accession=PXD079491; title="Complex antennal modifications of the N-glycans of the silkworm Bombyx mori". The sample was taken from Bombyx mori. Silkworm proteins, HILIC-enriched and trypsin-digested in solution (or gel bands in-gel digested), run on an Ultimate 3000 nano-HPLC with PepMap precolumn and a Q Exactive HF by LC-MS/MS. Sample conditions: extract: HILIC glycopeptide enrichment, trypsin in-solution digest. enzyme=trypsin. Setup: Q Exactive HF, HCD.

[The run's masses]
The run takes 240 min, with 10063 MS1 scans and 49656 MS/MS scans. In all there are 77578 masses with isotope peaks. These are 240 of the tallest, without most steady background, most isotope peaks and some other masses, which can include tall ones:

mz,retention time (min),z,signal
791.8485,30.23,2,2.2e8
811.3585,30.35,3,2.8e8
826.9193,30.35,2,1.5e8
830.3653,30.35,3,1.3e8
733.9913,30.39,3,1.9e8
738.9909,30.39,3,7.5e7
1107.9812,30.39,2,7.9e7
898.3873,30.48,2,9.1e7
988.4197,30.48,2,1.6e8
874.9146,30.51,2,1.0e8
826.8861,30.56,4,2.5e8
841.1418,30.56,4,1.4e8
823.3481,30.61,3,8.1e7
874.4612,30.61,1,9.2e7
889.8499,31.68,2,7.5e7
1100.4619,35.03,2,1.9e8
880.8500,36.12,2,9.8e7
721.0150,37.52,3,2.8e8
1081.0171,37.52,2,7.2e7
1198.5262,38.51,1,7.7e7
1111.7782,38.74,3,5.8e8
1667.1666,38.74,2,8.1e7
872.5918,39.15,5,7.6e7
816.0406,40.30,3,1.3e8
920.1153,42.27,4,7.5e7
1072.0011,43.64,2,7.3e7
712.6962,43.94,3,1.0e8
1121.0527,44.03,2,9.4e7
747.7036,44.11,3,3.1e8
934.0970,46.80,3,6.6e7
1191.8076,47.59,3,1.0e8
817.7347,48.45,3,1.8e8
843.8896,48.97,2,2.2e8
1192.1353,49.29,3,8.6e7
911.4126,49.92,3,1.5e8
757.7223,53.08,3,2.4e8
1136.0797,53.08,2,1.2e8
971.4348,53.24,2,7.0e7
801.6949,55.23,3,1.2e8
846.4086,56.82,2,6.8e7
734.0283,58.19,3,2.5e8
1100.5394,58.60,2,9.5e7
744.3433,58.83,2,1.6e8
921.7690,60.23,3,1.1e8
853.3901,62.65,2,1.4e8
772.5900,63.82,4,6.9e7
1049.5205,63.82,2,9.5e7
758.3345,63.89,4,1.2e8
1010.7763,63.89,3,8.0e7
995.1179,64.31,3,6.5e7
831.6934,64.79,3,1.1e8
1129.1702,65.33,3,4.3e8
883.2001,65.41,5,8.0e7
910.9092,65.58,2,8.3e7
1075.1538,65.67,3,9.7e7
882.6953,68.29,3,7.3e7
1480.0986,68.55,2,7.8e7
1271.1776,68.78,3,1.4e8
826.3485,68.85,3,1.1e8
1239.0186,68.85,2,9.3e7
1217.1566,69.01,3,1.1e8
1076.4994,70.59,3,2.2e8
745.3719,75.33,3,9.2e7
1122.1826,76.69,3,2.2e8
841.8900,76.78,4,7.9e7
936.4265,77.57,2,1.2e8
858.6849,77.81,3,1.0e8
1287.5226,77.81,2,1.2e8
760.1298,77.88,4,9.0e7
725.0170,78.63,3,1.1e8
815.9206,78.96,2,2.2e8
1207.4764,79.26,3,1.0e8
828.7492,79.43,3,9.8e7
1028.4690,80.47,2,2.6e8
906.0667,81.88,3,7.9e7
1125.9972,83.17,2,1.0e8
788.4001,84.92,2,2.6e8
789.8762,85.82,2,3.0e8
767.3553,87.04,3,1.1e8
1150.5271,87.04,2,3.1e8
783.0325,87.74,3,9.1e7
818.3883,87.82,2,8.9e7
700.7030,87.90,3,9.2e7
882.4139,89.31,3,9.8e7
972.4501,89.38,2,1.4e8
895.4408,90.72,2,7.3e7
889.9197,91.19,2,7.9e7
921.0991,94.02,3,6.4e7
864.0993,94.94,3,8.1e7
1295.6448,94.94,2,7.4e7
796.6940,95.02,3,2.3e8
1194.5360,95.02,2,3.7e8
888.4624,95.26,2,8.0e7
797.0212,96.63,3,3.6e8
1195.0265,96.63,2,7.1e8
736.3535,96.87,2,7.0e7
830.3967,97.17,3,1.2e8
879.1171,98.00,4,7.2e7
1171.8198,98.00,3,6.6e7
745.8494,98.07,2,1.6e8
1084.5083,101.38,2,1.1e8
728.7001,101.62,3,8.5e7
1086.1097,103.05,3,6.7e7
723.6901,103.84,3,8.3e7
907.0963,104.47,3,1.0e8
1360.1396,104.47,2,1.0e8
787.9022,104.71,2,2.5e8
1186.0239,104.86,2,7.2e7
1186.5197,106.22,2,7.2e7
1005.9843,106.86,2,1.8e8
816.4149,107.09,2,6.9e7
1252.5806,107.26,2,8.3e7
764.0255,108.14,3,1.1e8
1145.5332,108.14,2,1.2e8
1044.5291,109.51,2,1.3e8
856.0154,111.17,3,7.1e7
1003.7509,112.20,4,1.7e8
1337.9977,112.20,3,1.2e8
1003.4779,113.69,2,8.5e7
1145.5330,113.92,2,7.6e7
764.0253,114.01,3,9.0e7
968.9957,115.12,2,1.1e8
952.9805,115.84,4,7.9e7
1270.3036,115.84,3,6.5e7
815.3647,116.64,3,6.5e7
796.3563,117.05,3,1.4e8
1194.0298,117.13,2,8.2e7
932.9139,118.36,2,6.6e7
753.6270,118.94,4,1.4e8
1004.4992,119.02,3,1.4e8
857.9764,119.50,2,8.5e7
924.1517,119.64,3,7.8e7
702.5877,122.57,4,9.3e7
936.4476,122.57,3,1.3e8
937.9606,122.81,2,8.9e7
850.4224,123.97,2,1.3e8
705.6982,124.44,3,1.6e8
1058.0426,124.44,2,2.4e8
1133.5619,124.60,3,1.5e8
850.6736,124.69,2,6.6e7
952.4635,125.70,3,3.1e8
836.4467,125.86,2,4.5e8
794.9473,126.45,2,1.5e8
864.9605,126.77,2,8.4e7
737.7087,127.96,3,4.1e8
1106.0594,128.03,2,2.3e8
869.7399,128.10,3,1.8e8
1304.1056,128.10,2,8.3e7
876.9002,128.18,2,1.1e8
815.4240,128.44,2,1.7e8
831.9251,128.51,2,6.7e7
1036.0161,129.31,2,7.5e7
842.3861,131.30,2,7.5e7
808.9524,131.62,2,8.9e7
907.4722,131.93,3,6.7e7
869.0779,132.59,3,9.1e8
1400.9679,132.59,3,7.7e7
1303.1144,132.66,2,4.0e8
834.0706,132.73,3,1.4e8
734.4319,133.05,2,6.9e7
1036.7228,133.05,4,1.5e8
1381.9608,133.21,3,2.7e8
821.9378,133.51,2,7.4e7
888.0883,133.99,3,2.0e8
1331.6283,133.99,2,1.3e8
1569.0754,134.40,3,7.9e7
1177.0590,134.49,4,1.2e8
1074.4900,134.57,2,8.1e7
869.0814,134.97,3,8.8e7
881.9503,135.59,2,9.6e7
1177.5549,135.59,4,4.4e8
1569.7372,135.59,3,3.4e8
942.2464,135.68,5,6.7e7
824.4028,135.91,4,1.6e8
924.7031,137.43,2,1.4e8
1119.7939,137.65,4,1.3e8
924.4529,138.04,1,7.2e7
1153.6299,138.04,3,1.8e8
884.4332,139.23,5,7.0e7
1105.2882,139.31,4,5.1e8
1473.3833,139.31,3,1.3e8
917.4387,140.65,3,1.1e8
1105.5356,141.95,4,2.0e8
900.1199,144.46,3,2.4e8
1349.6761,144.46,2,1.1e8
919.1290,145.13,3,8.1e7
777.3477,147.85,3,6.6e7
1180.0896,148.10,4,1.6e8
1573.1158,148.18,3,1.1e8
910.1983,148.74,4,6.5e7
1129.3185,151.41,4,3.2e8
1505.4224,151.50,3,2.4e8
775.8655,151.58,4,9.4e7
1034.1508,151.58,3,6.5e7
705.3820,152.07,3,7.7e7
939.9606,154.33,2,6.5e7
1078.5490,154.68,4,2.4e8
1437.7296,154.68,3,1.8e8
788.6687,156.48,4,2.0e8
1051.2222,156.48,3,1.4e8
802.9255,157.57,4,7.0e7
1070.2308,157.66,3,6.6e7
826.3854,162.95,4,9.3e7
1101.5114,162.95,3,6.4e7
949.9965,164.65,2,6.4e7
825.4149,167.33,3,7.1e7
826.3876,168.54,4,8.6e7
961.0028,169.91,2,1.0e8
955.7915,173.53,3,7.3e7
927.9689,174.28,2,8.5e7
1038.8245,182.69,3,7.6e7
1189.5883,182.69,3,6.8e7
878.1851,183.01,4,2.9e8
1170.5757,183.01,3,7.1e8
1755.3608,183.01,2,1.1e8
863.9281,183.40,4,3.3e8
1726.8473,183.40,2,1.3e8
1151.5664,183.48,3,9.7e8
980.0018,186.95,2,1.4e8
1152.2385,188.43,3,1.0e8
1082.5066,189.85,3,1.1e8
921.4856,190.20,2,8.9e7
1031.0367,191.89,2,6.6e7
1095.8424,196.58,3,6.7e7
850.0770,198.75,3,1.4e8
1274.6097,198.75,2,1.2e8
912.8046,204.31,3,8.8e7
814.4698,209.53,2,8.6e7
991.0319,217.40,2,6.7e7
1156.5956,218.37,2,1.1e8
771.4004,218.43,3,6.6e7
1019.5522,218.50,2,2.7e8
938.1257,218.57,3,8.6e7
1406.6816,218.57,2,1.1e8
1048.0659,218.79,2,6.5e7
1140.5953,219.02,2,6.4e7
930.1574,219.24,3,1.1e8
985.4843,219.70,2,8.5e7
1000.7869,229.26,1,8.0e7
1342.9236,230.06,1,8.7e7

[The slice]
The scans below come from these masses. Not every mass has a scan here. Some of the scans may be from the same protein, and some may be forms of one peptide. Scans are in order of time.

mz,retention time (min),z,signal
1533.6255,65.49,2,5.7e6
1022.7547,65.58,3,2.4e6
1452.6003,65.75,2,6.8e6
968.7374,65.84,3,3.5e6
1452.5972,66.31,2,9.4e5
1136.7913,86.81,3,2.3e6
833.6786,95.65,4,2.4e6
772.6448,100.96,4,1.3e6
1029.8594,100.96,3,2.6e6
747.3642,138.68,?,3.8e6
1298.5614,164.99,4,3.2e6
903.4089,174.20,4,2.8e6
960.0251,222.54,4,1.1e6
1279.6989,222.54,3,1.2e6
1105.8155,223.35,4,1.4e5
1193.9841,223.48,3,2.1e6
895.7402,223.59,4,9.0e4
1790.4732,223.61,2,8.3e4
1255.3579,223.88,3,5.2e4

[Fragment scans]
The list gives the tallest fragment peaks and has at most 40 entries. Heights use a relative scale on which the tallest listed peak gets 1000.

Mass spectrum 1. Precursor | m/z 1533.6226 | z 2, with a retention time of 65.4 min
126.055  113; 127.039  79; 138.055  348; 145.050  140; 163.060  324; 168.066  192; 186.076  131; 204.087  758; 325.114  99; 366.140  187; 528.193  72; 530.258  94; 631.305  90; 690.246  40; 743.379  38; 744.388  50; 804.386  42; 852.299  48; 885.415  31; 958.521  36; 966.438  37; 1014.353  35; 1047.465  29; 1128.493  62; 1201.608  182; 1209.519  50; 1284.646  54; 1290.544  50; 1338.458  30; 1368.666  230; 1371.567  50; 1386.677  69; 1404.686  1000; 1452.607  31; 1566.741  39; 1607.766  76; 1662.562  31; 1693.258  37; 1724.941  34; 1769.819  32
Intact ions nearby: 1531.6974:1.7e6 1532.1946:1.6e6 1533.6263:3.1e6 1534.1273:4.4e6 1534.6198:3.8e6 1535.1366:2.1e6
Best match: N(+1864.63)ETLLTPEER
Confidence in the match: 0.90
Source protein: BOS complex subunit NCLN (A0A8R1WPS8)
What each peak is: y4 at 530.26, y5 at 631.31, y6 at 744.39, y8 at 958.52, ox HexNAc fragment at 138.06, ox HexNAc-2H2O at 168.07, ox HexNAc-H2O at 186.08, ox HexNAc at 204.09, ox HexHexNAc at 366.14, ox Hex2HexNAc at 528.19, Y2^2 at 804.39, Y3^2 at 885.42, Y4^2 at 966.44, Y5^2 at 1047.47, Y0 at 1201.61, Y1 at 1404.69, Y2 at 1607.77, Y3 at 1769.82

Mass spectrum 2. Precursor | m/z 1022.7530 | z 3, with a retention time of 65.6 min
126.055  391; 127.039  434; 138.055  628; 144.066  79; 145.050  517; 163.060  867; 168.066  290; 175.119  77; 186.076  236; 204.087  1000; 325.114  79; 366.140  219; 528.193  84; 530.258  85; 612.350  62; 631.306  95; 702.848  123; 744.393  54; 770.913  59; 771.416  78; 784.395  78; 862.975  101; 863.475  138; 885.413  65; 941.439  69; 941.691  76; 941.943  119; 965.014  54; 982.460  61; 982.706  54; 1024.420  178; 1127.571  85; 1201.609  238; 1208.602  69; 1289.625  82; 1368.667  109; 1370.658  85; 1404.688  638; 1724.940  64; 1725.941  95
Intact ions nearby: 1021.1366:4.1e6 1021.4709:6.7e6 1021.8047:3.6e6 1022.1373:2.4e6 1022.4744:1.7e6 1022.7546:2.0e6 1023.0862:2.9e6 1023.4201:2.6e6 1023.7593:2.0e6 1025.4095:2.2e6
Best match: N(+1864.63)ETLLTPEER
Confidence in the match: 0.90
Source protein: BOS complex subunit NCLN (A0A8R1WPS8)
What each peak is: y1 at 175.12, y4 at 530.26, y5 at 631.31, y6 at 744.39, ox HexNAc fragment at 138.06, ox HexNAc fragment at 144.07, ox HexNAc-2H2O at 168.07, ox HexNAc-H2O at 186.08, ox HexNAc at 204.09, ox HexHexNAc at 366.14, ox Hex2HexNAc at 528.19, Y1^2 at 702.85, Y3^2 at 885.41, Y0 at 1201.61, Y1 at 1404.69

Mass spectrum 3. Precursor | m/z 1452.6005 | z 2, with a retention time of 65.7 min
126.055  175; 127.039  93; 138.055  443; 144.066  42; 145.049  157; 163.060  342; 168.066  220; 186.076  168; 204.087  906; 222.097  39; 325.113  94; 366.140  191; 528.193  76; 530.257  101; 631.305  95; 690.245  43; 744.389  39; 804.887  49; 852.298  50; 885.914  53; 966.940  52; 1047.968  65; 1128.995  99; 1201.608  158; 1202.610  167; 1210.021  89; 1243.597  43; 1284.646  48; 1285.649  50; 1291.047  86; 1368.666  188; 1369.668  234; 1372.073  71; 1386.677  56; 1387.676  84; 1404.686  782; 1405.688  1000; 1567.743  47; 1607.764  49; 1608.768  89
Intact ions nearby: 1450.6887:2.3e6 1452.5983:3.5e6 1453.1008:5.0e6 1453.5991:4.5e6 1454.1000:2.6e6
Best match: N(+1702.58)ETLLTPEER
Confidence in the match: 0.90
Source protein: BOS complex subunit NCLN (A0A8R1WPS8)
What each peak is: y4 at 530.26, y5 at 631.31, y6 at 744.39, ox HexNAc fragment at 138.06, ox HexNAc fragment at 144.07, ox HexNAc-2H2O at 168.07, ox HexNAc-H2O at 186.08, ox HexNAc at 204.09, ox HexHexNAc at 366.14, ox Hex2HexNAc at 528.19, Y0 at 1201.61, Y1 at 1404.69, Y2 at 1607.76, Y0 M+1 at 1202.61, Y1 M+1 at 1405.69, Y2 M+1 at 1608.77

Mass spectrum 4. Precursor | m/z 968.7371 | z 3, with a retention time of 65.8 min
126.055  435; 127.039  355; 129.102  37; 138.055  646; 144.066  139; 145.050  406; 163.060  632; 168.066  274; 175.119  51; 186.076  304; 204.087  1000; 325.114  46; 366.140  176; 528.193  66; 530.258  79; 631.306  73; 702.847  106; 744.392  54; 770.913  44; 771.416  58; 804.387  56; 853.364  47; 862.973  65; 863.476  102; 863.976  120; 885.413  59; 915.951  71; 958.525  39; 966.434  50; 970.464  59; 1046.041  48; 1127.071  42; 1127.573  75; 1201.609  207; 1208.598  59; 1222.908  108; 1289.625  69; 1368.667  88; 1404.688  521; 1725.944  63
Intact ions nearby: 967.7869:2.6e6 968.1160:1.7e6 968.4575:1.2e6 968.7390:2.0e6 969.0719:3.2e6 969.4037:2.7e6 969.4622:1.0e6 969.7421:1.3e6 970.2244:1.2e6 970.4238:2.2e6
Best match: N(+1702.58)ETLLTPEER
Confidence in the match: 0.90
Source protein: BOS complex subunit NCLN (A0A8R1WPS8)
What each peak is: y1 at 175.12, y4 at 530.26, y5 at 631.31, y6 at 744.39, y8 at 958.53, ox HexNAc fragment at 138.06, ox HexNAc fragment at 144.07, ox HexNAc-2H2O at 168.07, ox HexNAc-H2O at 186.08, ox HexNAc at 204.09, ox HexHexNAc at 366.14, ox Hex2HexNAc at 528.19, Y1^2 at 702.85, Y2^2 at 804.39, Y3^2 at 885.41, Y4^2 at 966.43, Y0 at 1201.61, Y1 at 1404.69

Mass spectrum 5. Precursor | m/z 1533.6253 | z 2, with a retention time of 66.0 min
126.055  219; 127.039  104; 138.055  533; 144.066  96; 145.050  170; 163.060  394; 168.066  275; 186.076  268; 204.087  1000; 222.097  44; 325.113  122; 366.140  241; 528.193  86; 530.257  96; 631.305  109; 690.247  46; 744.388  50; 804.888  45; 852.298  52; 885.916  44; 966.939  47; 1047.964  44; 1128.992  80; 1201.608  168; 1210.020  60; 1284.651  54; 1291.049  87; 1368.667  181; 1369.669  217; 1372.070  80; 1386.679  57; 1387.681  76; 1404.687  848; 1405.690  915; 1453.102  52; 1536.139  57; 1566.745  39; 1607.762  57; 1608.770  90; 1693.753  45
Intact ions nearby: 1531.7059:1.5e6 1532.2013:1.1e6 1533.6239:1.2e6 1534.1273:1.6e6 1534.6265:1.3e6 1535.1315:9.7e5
Best match: N(+1864.63)ETLLTPEER
Confidence in the match: 0.90
Source protein: BOS complex subunit NCLN (A0A8R1WPS8)
What each peak is: y4 at 530.26, y5 at 631.31, y6 at 744.39, ox HexNAc fragment at 138.06, ox HexNAc fragment at 144.07, ox HexNAc-2H2O at 168.07, ox HexNAc-H2O at 186.08, ox HexNAc at 204.09, ox HexHexNAc at 366.14, ox Hex2HexNAc at 528.19, Y0 at 1201.61, Y1 at 1404.69, Y2 at 1607.76, Y1 M+1 at 1405.69, Y2 M+1 at 1608.77

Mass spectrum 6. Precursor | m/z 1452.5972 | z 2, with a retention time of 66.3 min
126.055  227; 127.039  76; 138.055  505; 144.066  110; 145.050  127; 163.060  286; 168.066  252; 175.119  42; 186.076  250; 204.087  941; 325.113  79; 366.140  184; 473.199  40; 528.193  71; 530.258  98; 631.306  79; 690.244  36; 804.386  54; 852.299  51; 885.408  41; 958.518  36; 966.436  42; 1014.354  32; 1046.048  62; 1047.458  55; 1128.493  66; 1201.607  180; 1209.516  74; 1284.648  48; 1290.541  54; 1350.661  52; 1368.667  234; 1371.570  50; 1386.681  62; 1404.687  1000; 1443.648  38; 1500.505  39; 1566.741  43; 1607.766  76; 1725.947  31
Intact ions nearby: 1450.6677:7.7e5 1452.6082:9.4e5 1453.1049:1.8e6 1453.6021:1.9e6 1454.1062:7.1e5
Best match: N(+1702.58)ETLLTPEER
Confidence in the match: 0.90
Source protein: BOS complex subunit NCLN (A0A8R1WPS8)
What each peak is: y1 at 175.12, y4 at 530.26, y5 at 631.31, y8 at 958.52, ox HexNAc fragment at 138.06, ox HexNAc fragment at 144.07, ox HexNAc-2H2O at 168.07, ox HexNAc-H2O at 186.08, ox HexNAc at 204.09, ox HexHexNAc at 366.14, ox Hex2HexNAc at 528.19, Y2^2 at 804.39, Y3^2 at 885.41, Y4^2 at 966.44, Y5^2 at 1047.46, Y0 at 1201.61, Y1 at 1404.69, Y2 at 1607.77

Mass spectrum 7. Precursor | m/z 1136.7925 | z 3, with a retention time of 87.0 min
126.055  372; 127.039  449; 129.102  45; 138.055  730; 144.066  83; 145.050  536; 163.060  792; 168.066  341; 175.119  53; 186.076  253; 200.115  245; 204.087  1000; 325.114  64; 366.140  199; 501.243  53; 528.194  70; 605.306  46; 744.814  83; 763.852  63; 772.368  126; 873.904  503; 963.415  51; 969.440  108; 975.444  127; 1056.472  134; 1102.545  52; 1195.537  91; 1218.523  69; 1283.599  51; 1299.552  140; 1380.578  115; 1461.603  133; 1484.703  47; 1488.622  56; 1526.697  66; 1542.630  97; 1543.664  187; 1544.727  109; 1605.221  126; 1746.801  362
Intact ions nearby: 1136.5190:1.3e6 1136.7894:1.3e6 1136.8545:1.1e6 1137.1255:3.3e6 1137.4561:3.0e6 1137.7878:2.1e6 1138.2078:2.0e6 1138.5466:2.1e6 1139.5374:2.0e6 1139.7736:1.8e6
Best match: no peptide assigned

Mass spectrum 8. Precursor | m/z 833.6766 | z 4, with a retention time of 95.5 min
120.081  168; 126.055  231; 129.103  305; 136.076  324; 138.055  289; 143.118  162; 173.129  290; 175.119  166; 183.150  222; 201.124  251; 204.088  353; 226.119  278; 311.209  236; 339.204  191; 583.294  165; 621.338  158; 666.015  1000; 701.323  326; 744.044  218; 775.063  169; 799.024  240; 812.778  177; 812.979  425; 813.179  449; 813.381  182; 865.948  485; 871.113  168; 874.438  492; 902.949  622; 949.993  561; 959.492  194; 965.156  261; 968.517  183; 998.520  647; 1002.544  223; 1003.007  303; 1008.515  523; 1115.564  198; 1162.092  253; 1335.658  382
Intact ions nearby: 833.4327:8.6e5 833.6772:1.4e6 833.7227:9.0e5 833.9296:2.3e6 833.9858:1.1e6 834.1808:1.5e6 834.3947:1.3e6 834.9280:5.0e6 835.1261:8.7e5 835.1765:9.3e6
Best match: SRAEEQPPLPETPPAPAPPARPEELEPGSQR with an M+1 precursor
Confidence in the match: 0.60
Source protein: Protein kinase C (aPKC, Q4AED5), if the peptide is right
What each peak is: y1 at 175.12, y16^2 at 865.95, y18^2 at 949.99, y19^2 at 998.52, y19^3 at 666.02, y22^2 at 1162.09, y22^3 at 775.06, b6 at 701.32, b9 at 1008.52, b12 at 1335.66

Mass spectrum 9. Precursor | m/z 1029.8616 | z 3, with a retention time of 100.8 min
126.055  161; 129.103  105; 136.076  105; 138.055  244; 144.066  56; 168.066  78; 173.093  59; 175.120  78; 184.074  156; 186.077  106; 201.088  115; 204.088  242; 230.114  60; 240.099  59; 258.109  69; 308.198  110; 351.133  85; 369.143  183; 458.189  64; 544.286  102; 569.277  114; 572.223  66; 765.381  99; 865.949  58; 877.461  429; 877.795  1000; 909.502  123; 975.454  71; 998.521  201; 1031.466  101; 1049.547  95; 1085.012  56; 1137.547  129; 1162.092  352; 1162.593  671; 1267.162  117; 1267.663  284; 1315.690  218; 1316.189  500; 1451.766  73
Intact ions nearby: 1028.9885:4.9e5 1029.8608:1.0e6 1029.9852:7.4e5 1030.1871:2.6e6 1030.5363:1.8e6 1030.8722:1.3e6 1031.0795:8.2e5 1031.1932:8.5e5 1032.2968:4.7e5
Best match: AEEQPPLPETPPAPAPPARPEELEPGSQR
Confidence in the match: 0.90
Source protein: Protein kinase C (aPKC, Q4AED5)
What each peak is: y1 at 175.12, y5 at 544.29, y16^2 at 865.95, y19^2 at 998.52, y22^2 at 1162.09, y24^2 at 1267.16, y25^2 at 1315.69, b2 at 201.09, b4 at 458.19, b7 at 765.38, a2 at 173.09, internal PPL at 308.20, y22^2 M+1 at 1162.59, y24^2 M+1 at 1267.66, y25^2 M+1 at 1316.19

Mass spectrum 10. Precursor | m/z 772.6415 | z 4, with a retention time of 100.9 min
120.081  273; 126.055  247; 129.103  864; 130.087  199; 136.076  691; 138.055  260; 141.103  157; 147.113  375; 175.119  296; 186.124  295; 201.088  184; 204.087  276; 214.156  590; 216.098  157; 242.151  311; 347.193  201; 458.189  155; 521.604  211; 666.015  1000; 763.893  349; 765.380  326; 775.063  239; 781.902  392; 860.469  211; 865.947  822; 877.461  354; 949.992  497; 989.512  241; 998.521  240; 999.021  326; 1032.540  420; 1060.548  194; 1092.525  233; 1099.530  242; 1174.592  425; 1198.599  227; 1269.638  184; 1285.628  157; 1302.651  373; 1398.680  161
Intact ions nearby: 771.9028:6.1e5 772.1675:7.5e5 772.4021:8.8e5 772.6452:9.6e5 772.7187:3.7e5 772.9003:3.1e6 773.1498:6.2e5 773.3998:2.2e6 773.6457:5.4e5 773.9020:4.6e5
The same neutral mass as scan 9, at another charge and at about the same time. Recurring here: that scan's b2, b4, b7, y1, y16^2 and y19^2.
Best match: AEEQPPLPETPPAPAPPARPEELEPGSQR
Confidence in the match: 0.90
Source protein: Protein kinase C (aPKC, Q4AED5)
What each peak is: y1 at 175.12, y14^2 at 781.90, y14^3 at 521.60, y16^2 at 865.95, y18^2 at 949.99, y19^2 at 998.52, y19^3 at 666.02, y22^3 at 775.06, y25^3 at 877.46, b2 at 201.09, b4 at 458.19, b7 at 765.38, b10 at 1092.53, y19-H2O^2 at 989.51, y19^2 M+1 at 999.02
Probably mixed in: EVDRLEDELVAEK (2+), giving y1 at 147.11, y3 at 347.19, b9 at 1099.53, b10 at 1198.60, b11 at 1269.64, b12 at 1398.68

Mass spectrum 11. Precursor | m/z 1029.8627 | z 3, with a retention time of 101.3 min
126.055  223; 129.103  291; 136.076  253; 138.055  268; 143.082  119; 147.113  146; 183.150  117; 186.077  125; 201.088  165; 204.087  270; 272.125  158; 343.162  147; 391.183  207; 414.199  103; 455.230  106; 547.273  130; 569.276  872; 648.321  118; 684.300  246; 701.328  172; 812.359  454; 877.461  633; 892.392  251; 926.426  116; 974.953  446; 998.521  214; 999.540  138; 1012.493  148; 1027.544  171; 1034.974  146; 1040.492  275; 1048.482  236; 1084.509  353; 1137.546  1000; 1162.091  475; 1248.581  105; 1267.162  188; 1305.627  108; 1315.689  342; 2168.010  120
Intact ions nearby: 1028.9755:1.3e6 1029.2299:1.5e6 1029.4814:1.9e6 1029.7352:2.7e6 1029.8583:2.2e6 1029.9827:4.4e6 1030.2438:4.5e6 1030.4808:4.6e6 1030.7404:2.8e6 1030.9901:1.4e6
The same precursor as scan 9. The peaks in common include scan 9's b2, y19^2, y22^2, y24^2 and y25^2.
Best match: AEEQPPLPETPPAPAPPARPEELEPGSQR
Confidence in the match: 0.60
Source protein: Protein kinase C (aPKC, Q4AED5), if the peptide is right
What each peak is: y19^2 at 998.52, y22^2 at 1162.09, y24^2 at 1267.16, y25^2 at 1315.69, b2 at 201.09
Probably mixed in: AAEAAQSAYYDPNRPQTAYVPPPYNDQPPTYQESTSK (4+), giving b2 at 143.08, y1 at 147.11, b3 at 272.13, b4 at 343.16, b5 at 414.20, y9 at 1040.49, y10 at 1137.55, b20 at 2168.01

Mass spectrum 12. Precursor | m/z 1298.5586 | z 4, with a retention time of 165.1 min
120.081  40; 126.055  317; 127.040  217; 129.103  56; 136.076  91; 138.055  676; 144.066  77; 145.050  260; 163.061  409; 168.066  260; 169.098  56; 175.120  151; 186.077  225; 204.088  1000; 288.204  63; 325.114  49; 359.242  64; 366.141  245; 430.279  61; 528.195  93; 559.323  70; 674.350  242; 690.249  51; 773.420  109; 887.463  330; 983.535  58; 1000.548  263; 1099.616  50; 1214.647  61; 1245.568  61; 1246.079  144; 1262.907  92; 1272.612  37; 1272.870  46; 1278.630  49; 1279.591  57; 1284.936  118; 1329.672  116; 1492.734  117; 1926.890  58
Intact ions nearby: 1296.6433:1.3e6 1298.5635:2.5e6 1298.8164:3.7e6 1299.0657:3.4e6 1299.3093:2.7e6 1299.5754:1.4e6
Best match: no peptide assigned

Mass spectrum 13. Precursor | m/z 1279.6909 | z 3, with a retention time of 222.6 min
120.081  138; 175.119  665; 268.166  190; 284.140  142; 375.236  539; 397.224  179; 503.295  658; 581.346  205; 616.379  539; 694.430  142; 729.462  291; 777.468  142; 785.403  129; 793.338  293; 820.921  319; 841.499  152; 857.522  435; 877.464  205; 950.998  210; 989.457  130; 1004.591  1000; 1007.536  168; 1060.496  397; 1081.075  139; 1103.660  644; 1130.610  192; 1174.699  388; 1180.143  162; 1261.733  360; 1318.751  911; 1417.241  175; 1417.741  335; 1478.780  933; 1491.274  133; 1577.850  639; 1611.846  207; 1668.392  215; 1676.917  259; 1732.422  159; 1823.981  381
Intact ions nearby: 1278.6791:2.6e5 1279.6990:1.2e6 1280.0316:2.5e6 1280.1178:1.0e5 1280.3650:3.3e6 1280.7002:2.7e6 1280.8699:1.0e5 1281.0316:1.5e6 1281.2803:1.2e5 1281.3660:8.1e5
Best match: EKEDQYPVAPWLLALFIFVVC(+57.02)GSAVFQIIQSIR
Confidence in the match: 0.99
Source protein: Ribosome-associated membrane protein 4 (692773, Q4PJ12)
What each peak is: y1 at 175.12, y3 at 375.24, y4 at 503.30, y5 at 616.38, y6 at 729.46, y7 at 857.52, y8 at 1004.59, y9 at 1103.66, y10 at 1174.70, y11 at 1261.73, y12 at 1318.75, y13 at 1478.78, y14 at 1577.85, y15 at 1676.92, y16 at 1823.98, b6 at 793.34, b8 at 989.46, b9 at 1060.50, b13^2 at 785.40, b14^2 at 820.92, b15^2 at 877.46, b16^2 at 951.00, b17^2 at 1007.54, b18^2 at 1081.08, b19^2 at 1130.61, b20^2 at 1180.14, b25^2 at 1417.24, internal PVA at 268.17, internal PW at 284.14, internal PWL at 397.22, internal PWLLA at 581.35, internal PWLLAL at 694.43, immonium F at 120.08, b25^2 M+1 at 1417.74

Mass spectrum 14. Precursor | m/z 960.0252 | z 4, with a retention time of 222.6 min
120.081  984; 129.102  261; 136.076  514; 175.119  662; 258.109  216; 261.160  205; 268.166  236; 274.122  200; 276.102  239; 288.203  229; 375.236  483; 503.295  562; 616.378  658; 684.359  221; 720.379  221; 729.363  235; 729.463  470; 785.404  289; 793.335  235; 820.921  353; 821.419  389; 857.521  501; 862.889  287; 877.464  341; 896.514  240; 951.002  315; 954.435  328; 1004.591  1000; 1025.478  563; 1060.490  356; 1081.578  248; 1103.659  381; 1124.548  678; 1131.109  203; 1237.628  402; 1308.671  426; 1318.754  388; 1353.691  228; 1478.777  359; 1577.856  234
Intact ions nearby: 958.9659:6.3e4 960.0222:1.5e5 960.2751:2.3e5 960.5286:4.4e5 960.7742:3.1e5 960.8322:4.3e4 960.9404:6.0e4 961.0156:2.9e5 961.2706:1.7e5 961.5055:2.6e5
The same neutral mass as scan 13, in a different charge state and at about the same time. Recurring here: that scan's y5, y6, y7, y8, y9, y12, y13 and y14.
Best match: EKEDQYPVAPWLLALFIFVVC(+57.02)GSAVFQIIQSIR
Confidence in the match: 0.98
Source protein: Ribosome-associated membrane protein 4 (692773, Q4PJ12)
What each peak is: y1 at 175.12, y2 at 288.20, y3 at 375.24, y4 at 503.30, y5 at 616.38, y6 at 729.46, y7 at 857.52, y8 at 1004.59, y9 at 1103.66, y12 at 1318.75, y13 at 1478.78, y14 at 1577.86, b6 at 793.34, b9 at 1060.49, b13^2 at 785.40, b14^2 at 820.92, b15^2 at 877.46, b16^2 at 951.00, internal LF at 261.16, internal PVA at 268.17, immonium F at 120.08, immonium Y at 136.08, b14^2 M+1 at 821.42

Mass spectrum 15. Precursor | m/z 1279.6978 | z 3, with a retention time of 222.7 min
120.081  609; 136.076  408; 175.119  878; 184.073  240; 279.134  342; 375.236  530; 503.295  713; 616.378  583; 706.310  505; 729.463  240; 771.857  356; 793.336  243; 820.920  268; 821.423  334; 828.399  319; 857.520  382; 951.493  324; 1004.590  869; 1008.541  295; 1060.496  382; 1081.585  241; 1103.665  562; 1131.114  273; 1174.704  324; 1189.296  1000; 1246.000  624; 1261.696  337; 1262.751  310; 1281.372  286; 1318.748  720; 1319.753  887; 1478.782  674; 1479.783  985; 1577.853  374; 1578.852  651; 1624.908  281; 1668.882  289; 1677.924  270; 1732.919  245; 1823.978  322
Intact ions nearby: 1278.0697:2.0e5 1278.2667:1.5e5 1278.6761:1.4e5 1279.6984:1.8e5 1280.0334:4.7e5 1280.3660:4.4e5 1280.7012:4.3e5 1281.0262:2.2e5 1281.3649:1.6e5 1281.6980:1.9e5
Same neutral mass as scan 14, in a different charge state and at about the same time. The peaks in common include scan 14's y5, y6, y7, y8, y9, y12, y13 and y14.
Best match: EKEDQYPVAPWLLALFIFVVC(+57.02)GSAVFQIIQSIR
Confidence in the match: 0.99
Source protein: Ribosome-associated membrane protein 4 (692773, Q4PJ12)
What each peak is: y1 at 175.12, y3 at 375.24, y4 at 503.30, y5 at 616.38, y6 at 729.46, y7 at 857.52, y8 at 1004.59, y9 at 1103.67, y10 at 1174.70, y12 at 1318.75, y13 at 1478.78, y14 at 1577.85, y16 at 1823.98, b6 at 793.34, b9 at 1060.50, b14^2 at 820.92, immonium F at 120.08, immonium Y at 136.08, b14^2 M+1 at 821.42, y12 M+1 at 1319.75, y13 M+1 at 1479.78, y14 M+1 at 1578.85

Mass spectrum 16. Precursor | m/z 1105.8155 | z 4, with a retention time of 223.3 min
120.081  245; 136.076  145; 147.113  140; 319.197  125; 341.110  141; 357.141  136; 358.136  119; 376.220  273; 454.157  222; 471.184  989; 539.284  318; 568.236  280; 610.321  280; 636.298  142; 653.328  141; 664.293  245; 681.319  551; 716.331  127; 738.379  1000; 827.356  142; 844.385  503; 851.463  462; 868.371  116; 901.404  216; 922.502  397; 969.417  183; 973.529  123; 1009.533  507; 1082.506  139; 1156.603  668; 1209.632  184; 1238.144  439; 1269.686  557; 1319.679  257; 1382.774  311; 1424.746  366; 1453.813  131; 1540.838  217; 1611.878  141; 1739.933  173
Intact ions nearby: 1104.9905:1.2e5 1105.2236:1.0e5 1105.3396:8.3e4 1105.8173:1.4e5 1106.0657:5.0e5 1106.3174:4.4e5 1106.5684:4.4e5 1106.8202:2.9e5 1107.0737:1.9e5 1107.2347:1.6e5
Best match: ITGSETVDSFLNEIIVIIINDYVTPWYEILTNDDEFTK
Confidence in the match: 0.60
Source protein: Sorting nexin-13-like (A0A8R2HTT7), if the peptide is right
What each peak is: y1 at 147.11, y7 at 868.37, y8 at 969.42, y9 at 1082.51, immonium F at 120.08, immonium Y at 136.08

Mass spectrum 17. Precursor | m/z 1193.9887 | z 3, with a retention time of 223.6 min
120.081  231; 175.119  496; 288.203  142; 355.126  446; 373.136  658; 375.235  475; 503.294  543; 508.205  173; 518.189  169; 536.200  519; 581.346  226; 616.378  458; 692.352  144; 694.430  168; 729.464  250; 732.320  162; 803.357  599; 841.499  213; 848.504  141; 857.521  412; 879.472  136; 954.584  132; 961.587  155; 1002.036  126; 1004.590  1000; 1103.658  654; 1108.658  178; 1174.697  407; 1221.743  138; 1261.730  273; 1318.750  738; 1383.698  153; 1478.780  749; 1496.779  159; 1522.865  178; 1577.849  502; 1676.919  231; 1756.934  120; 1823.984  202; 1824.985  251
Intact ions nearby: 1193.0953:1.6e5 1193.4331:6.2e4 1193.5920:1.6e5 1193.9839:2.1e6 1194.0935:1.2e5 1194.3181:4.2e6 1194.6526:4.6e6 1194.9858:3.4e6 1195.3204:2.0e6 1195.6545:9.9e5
Relative to scan 13, this peptide measures about 257.11 Da lighter. Recurring here: scan 13's y9, y10, y11, y12, y13, y14, y15 and y16.
Best match: EDQYPVAPWLLALFIFVVC(+57.02)GSAVFQIIQSIR
Confidence in the match: 0.99
Source protein: Ribosome-associated membrane protein 4 (692773, Q4PJ12)
What each peak is: y1 at 175.12, y2 at 288.20, y3 at 375.24, y4 at 503.29, y5 at 616.38, y6 at 729.46, y7 at 857.52, y8 at 1004.59, y9 at 1103.66, y10 at 1174.70, y11 at 1261.73, y12 at 1318.75, y13 at 1478.78, y14 at 1577.85, y15 at 1676.92, y16 at 1823.98, y27^2 at 1522.87, b3 at 373.14, b4 at 536.20, b6 at 732.32, b7 at 803.36, b12 at 1383.70, b13 at 1496.78, b15 at 1756.93, b3-H2O at 355.13, b4-H2O at 518.19, a4 at 508.21, internal PWLLA at 581.35, internal PWLLAL at 694.43, immonium F at 120.08, y16 M+1 at 1824.99

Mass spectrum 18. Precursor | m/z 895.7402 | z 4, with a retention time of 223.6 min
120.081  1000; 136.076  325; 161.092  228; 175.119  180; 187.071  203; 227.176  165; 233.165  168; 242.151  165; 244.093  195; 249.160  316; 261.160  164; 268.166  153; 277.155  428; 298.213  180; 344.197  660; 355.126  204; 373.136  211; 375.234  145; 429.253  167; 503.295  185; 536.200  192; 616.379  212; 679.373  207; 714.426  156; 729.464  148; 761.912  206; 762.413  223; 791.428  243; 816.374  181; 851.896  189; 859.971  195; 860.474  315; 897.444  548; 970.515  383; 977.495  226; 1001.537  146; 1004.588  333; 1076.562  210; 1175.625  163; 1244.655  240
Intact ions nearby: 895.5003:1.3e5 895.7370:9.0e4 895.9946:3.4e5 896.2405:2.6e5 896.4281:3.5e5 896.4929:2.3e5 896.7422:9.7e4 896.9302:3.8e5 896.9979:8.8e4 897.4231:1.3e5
The same neutral mass as scan 17, in a different charge state and at about the same time. Shared peaks include that scan's b3, b4, y1, y3, y4, y5, y6 and y8.
Best match: EDQYPVAPWLLALFIFVVC(+57.02)GSAVFQIIQSIR
Confidence in the match: 0.90
Source protein: Ribosome-associated membrane protein 4 (692773, Q4PJ12)
What each peak is: y1 at 175.12, y3 at 375.23, y4 at 503.30, y5 at 616.38, y6 at 729.46, y8 at 1004.59, b3 at 373.14, b4 at 536.20, b3-H2O at 355.13, internal PVA at 268.17, immonium F at 120.08, immonium Y at 136.08
Probably mixed in: LIAMLTASAEEEEGGEAA (2+), giving y2 at 161.09, b2 at 227.18, b3 at 298.21, b4 at 429.25, b7 at 714.43, b10 at 1001.54

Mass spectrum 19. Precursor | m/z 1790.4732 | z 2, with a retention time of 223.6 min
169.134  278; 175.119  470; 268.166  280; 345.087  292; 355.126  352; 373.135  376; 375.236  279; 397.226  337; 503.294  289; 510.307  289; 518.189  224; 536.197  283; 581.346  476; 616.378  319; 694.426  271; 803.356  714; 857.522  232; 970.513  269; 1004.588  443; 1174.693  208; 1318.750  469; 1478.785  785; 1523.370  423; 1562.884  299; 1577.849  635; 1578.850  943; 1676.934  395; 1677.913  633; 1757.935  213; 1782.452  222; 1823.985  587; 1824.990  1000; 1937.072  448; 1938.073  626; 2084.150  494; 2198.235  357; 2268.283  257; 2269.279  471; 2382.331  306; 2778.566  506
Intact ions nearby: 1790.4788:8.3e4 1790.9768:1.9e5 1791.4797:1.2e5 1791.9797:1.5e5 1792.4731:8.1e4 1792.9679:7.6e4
The same neutral mass as scan 18, in a different charge state and at about the same time. The peaks in common include scan 18's b3, b4, y1, y3, y4, y5 and y8.
Best match: EDQYPVAPWLLALFIFVVC(+57.02)GSAVFQIIQSIR
Confidence in the match: 0.99
Source protein: Ribosome-associated membrane protein 4 (692773, Q4PJ12)
What each peak is: y1 at 175.12, y3 at 375.24, y4 at 503.29, y5 at 616.38, y7 at 857.52, y8 at 1004.59, y10 at 1174.69, y12 at 1318.75, y13 at 1478.79, y14 at 1577.85, y15 at 1676.93, y16 at 1823.99, y17 at 1937.07, y18 at 2084.15, b3 at 373.14, b4 at 536.20, b7 at 803.36, b3-H2O at 355.13, b4-H2O at 518.19, internal PVA at 268.17, internal PWL at 397.23, internal PWLL at 510.31, internal PWLLA at 581.35, internal PWLLAL at 694.43, y14 M+1 at 1578.85, y16 M+1 at 1824.99, y17 M+1 at 1938.07

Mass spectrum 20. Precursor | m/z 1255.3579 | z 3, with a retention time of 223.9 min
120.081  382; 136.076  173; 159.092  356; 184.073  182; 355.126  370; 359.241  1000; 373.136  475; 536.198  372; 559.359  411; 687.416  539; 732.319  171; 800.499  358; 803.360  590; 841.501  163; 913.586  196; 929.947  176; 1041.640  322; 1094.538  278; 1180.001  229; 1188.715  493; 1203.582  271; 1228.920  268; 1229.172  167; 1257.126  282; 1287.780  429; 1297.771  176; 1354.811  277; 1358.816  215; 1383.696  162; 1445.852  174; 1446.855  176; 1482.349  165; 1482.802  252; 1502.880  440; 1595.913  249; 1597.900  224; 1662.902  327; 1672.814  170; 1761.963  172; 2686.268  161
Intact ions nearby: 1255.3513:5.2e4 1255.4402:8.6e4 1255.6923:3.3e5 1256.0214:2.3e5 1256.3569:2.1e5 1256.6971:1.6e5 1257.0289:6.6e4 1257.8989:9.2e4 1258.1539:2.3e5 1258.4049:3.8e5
Relative to scan 17, this peptide measures about 184.11 Da heavier. Recurring here: that scan's b3, b4, b6, b7 and b12. Shifted by that mass: that scan's y4 to 687.42 (y6 here), y5 to 800.50 (y7 here), y6 to 913.59 (y8 here), y7 to 1041.64 (y9 here), y8 to 1188.72 (y10 here).
Best match: EDQYPVAPWLLALFIFVVC(+57.02)GSAVFQIIQSIRLA
Confidence in the match: 0.99
Source protein: Ribosome-associated membrane protein 4 (692773, Q4PJ12)
What each peak is: y3 at 359.24, y5 at 559.36, y6 at 687.42, y7 at 800.50, y8 at 913.59, y9 at 1041.64, y10 at 1188.72, y11 at 1287.78, y12 at 1358.82, y13 at 1445.85, y14 at 1502.88, y15 at 1662.90, y16 at 1761.96, b3 at 373.14, b4 at 536.20, b6 at 732.32, b7 at 803.36, b12 at 1383.70, b3-H2O at 355.13, immonium F at 120.08, immonium Y at 136.08, immonium W at 159.09, y13 M+1 at 1446.86

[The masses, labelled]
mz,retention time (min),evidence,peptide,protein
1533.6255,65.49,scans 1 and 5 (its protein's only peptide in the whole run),N(+1864.63)ETLLTPEER,BOS complex subunit NCLN (A0A8R1WPS8) (rests on one peptide)
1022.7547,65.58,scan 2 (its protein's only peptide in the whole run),N(+1864.63)ETLLTPEER,BOS complex subunit NCLN (A0A8R1WPS8) (rests on one peptide)
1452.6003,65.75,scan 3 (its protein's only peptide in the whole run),N(+1702.58)ETLLTPEER,BOS complex subunit NCLN (A0A8R1WPS8) (rests on one peptide)
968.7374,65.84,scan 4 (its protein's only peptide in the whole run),N(+1702.58)ETLLTPEER,BOS complex subunit NCLN (A0A8R1WPS8) (rests on one peptide)
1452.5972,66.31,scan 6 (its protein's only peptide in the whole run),N(+1702.58)ETLLTPEER,BOS complex subunit NCLN (A0A8R1WPS8) (rests on one peptide)
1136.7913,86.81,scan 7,no label,-
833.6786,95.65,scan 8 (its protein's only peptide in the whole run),SRAEEQPPLPETPPAPAPPARPEELEPGSQR with an M+1 precursor (uncertain),"aPKC, if the peptide is right (rests on one peptide)"
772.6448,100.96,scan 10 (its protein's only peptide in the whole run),AEEQPPLPETPPAPAPPARPEELEPGSQR,aPKC (rests on one peptide)
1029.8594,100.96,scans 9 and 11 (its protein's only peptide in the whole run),AEEQPPLPETPPAPAPPARPEELEPGSQR,aPKC (rests on one peptide)
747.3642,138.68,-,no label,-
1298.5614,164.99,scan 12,no label,-
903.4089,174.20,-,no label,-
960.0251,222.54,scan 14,EKEDQYPVAPWLLALFIFVVC(+57.02)GSAVFQIIQSIR,Ribosome-associated membrane protein 4 (Q4PJ12)
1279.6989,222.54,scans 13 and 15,EKEDQYPVAPWLLALFIFVVC(+57.02)GSAVFQIIQSIR,Ribosome-associated membrane protein 4 (Q4PJ12)
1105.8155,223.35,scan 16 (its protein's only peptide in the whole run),ITGSETVDSFLNEIIVIIINDYVTPWYEILTNDDEFTK (uncertain),"Sorting nexin-13-like (A0A8R2HTT7), if the peptide is right (rests on one peptide)"
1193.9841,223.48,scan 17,EDQYPVAPWLLALFIFVVC(+57.02)GSAVFQIIQSIR,Ribosome-associated membrane protein 4 (Q4PJ12)
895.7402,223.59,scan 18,EDQYPVAPWLLALFIFVVC(+57.02)GSAVFQIIQSIR,Ribosome-associated membrane protein 4 (Q4PJ12)
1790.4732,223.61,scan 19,EDQYPVAPWLLALFIFVVC(+57.02)GSAVFQIIQSIR,Ribosome-associated membrane protein 4 (Q4PJ12)
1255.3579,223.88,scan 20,EDQYPVAPWLLALFIFVVC(+57.02)GSAVFQIIQSIRLA,Ribosome-associated membrane protein 4 (Q4PJ12)

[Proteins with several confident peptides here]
- Scans 13, 14, 15, 17, 18, 19 and 20: 3 peptides of Ribosome-associated membrane protein 4 (692773, Q4PJ12). These scans cover residues 30-64 of its 64 residues.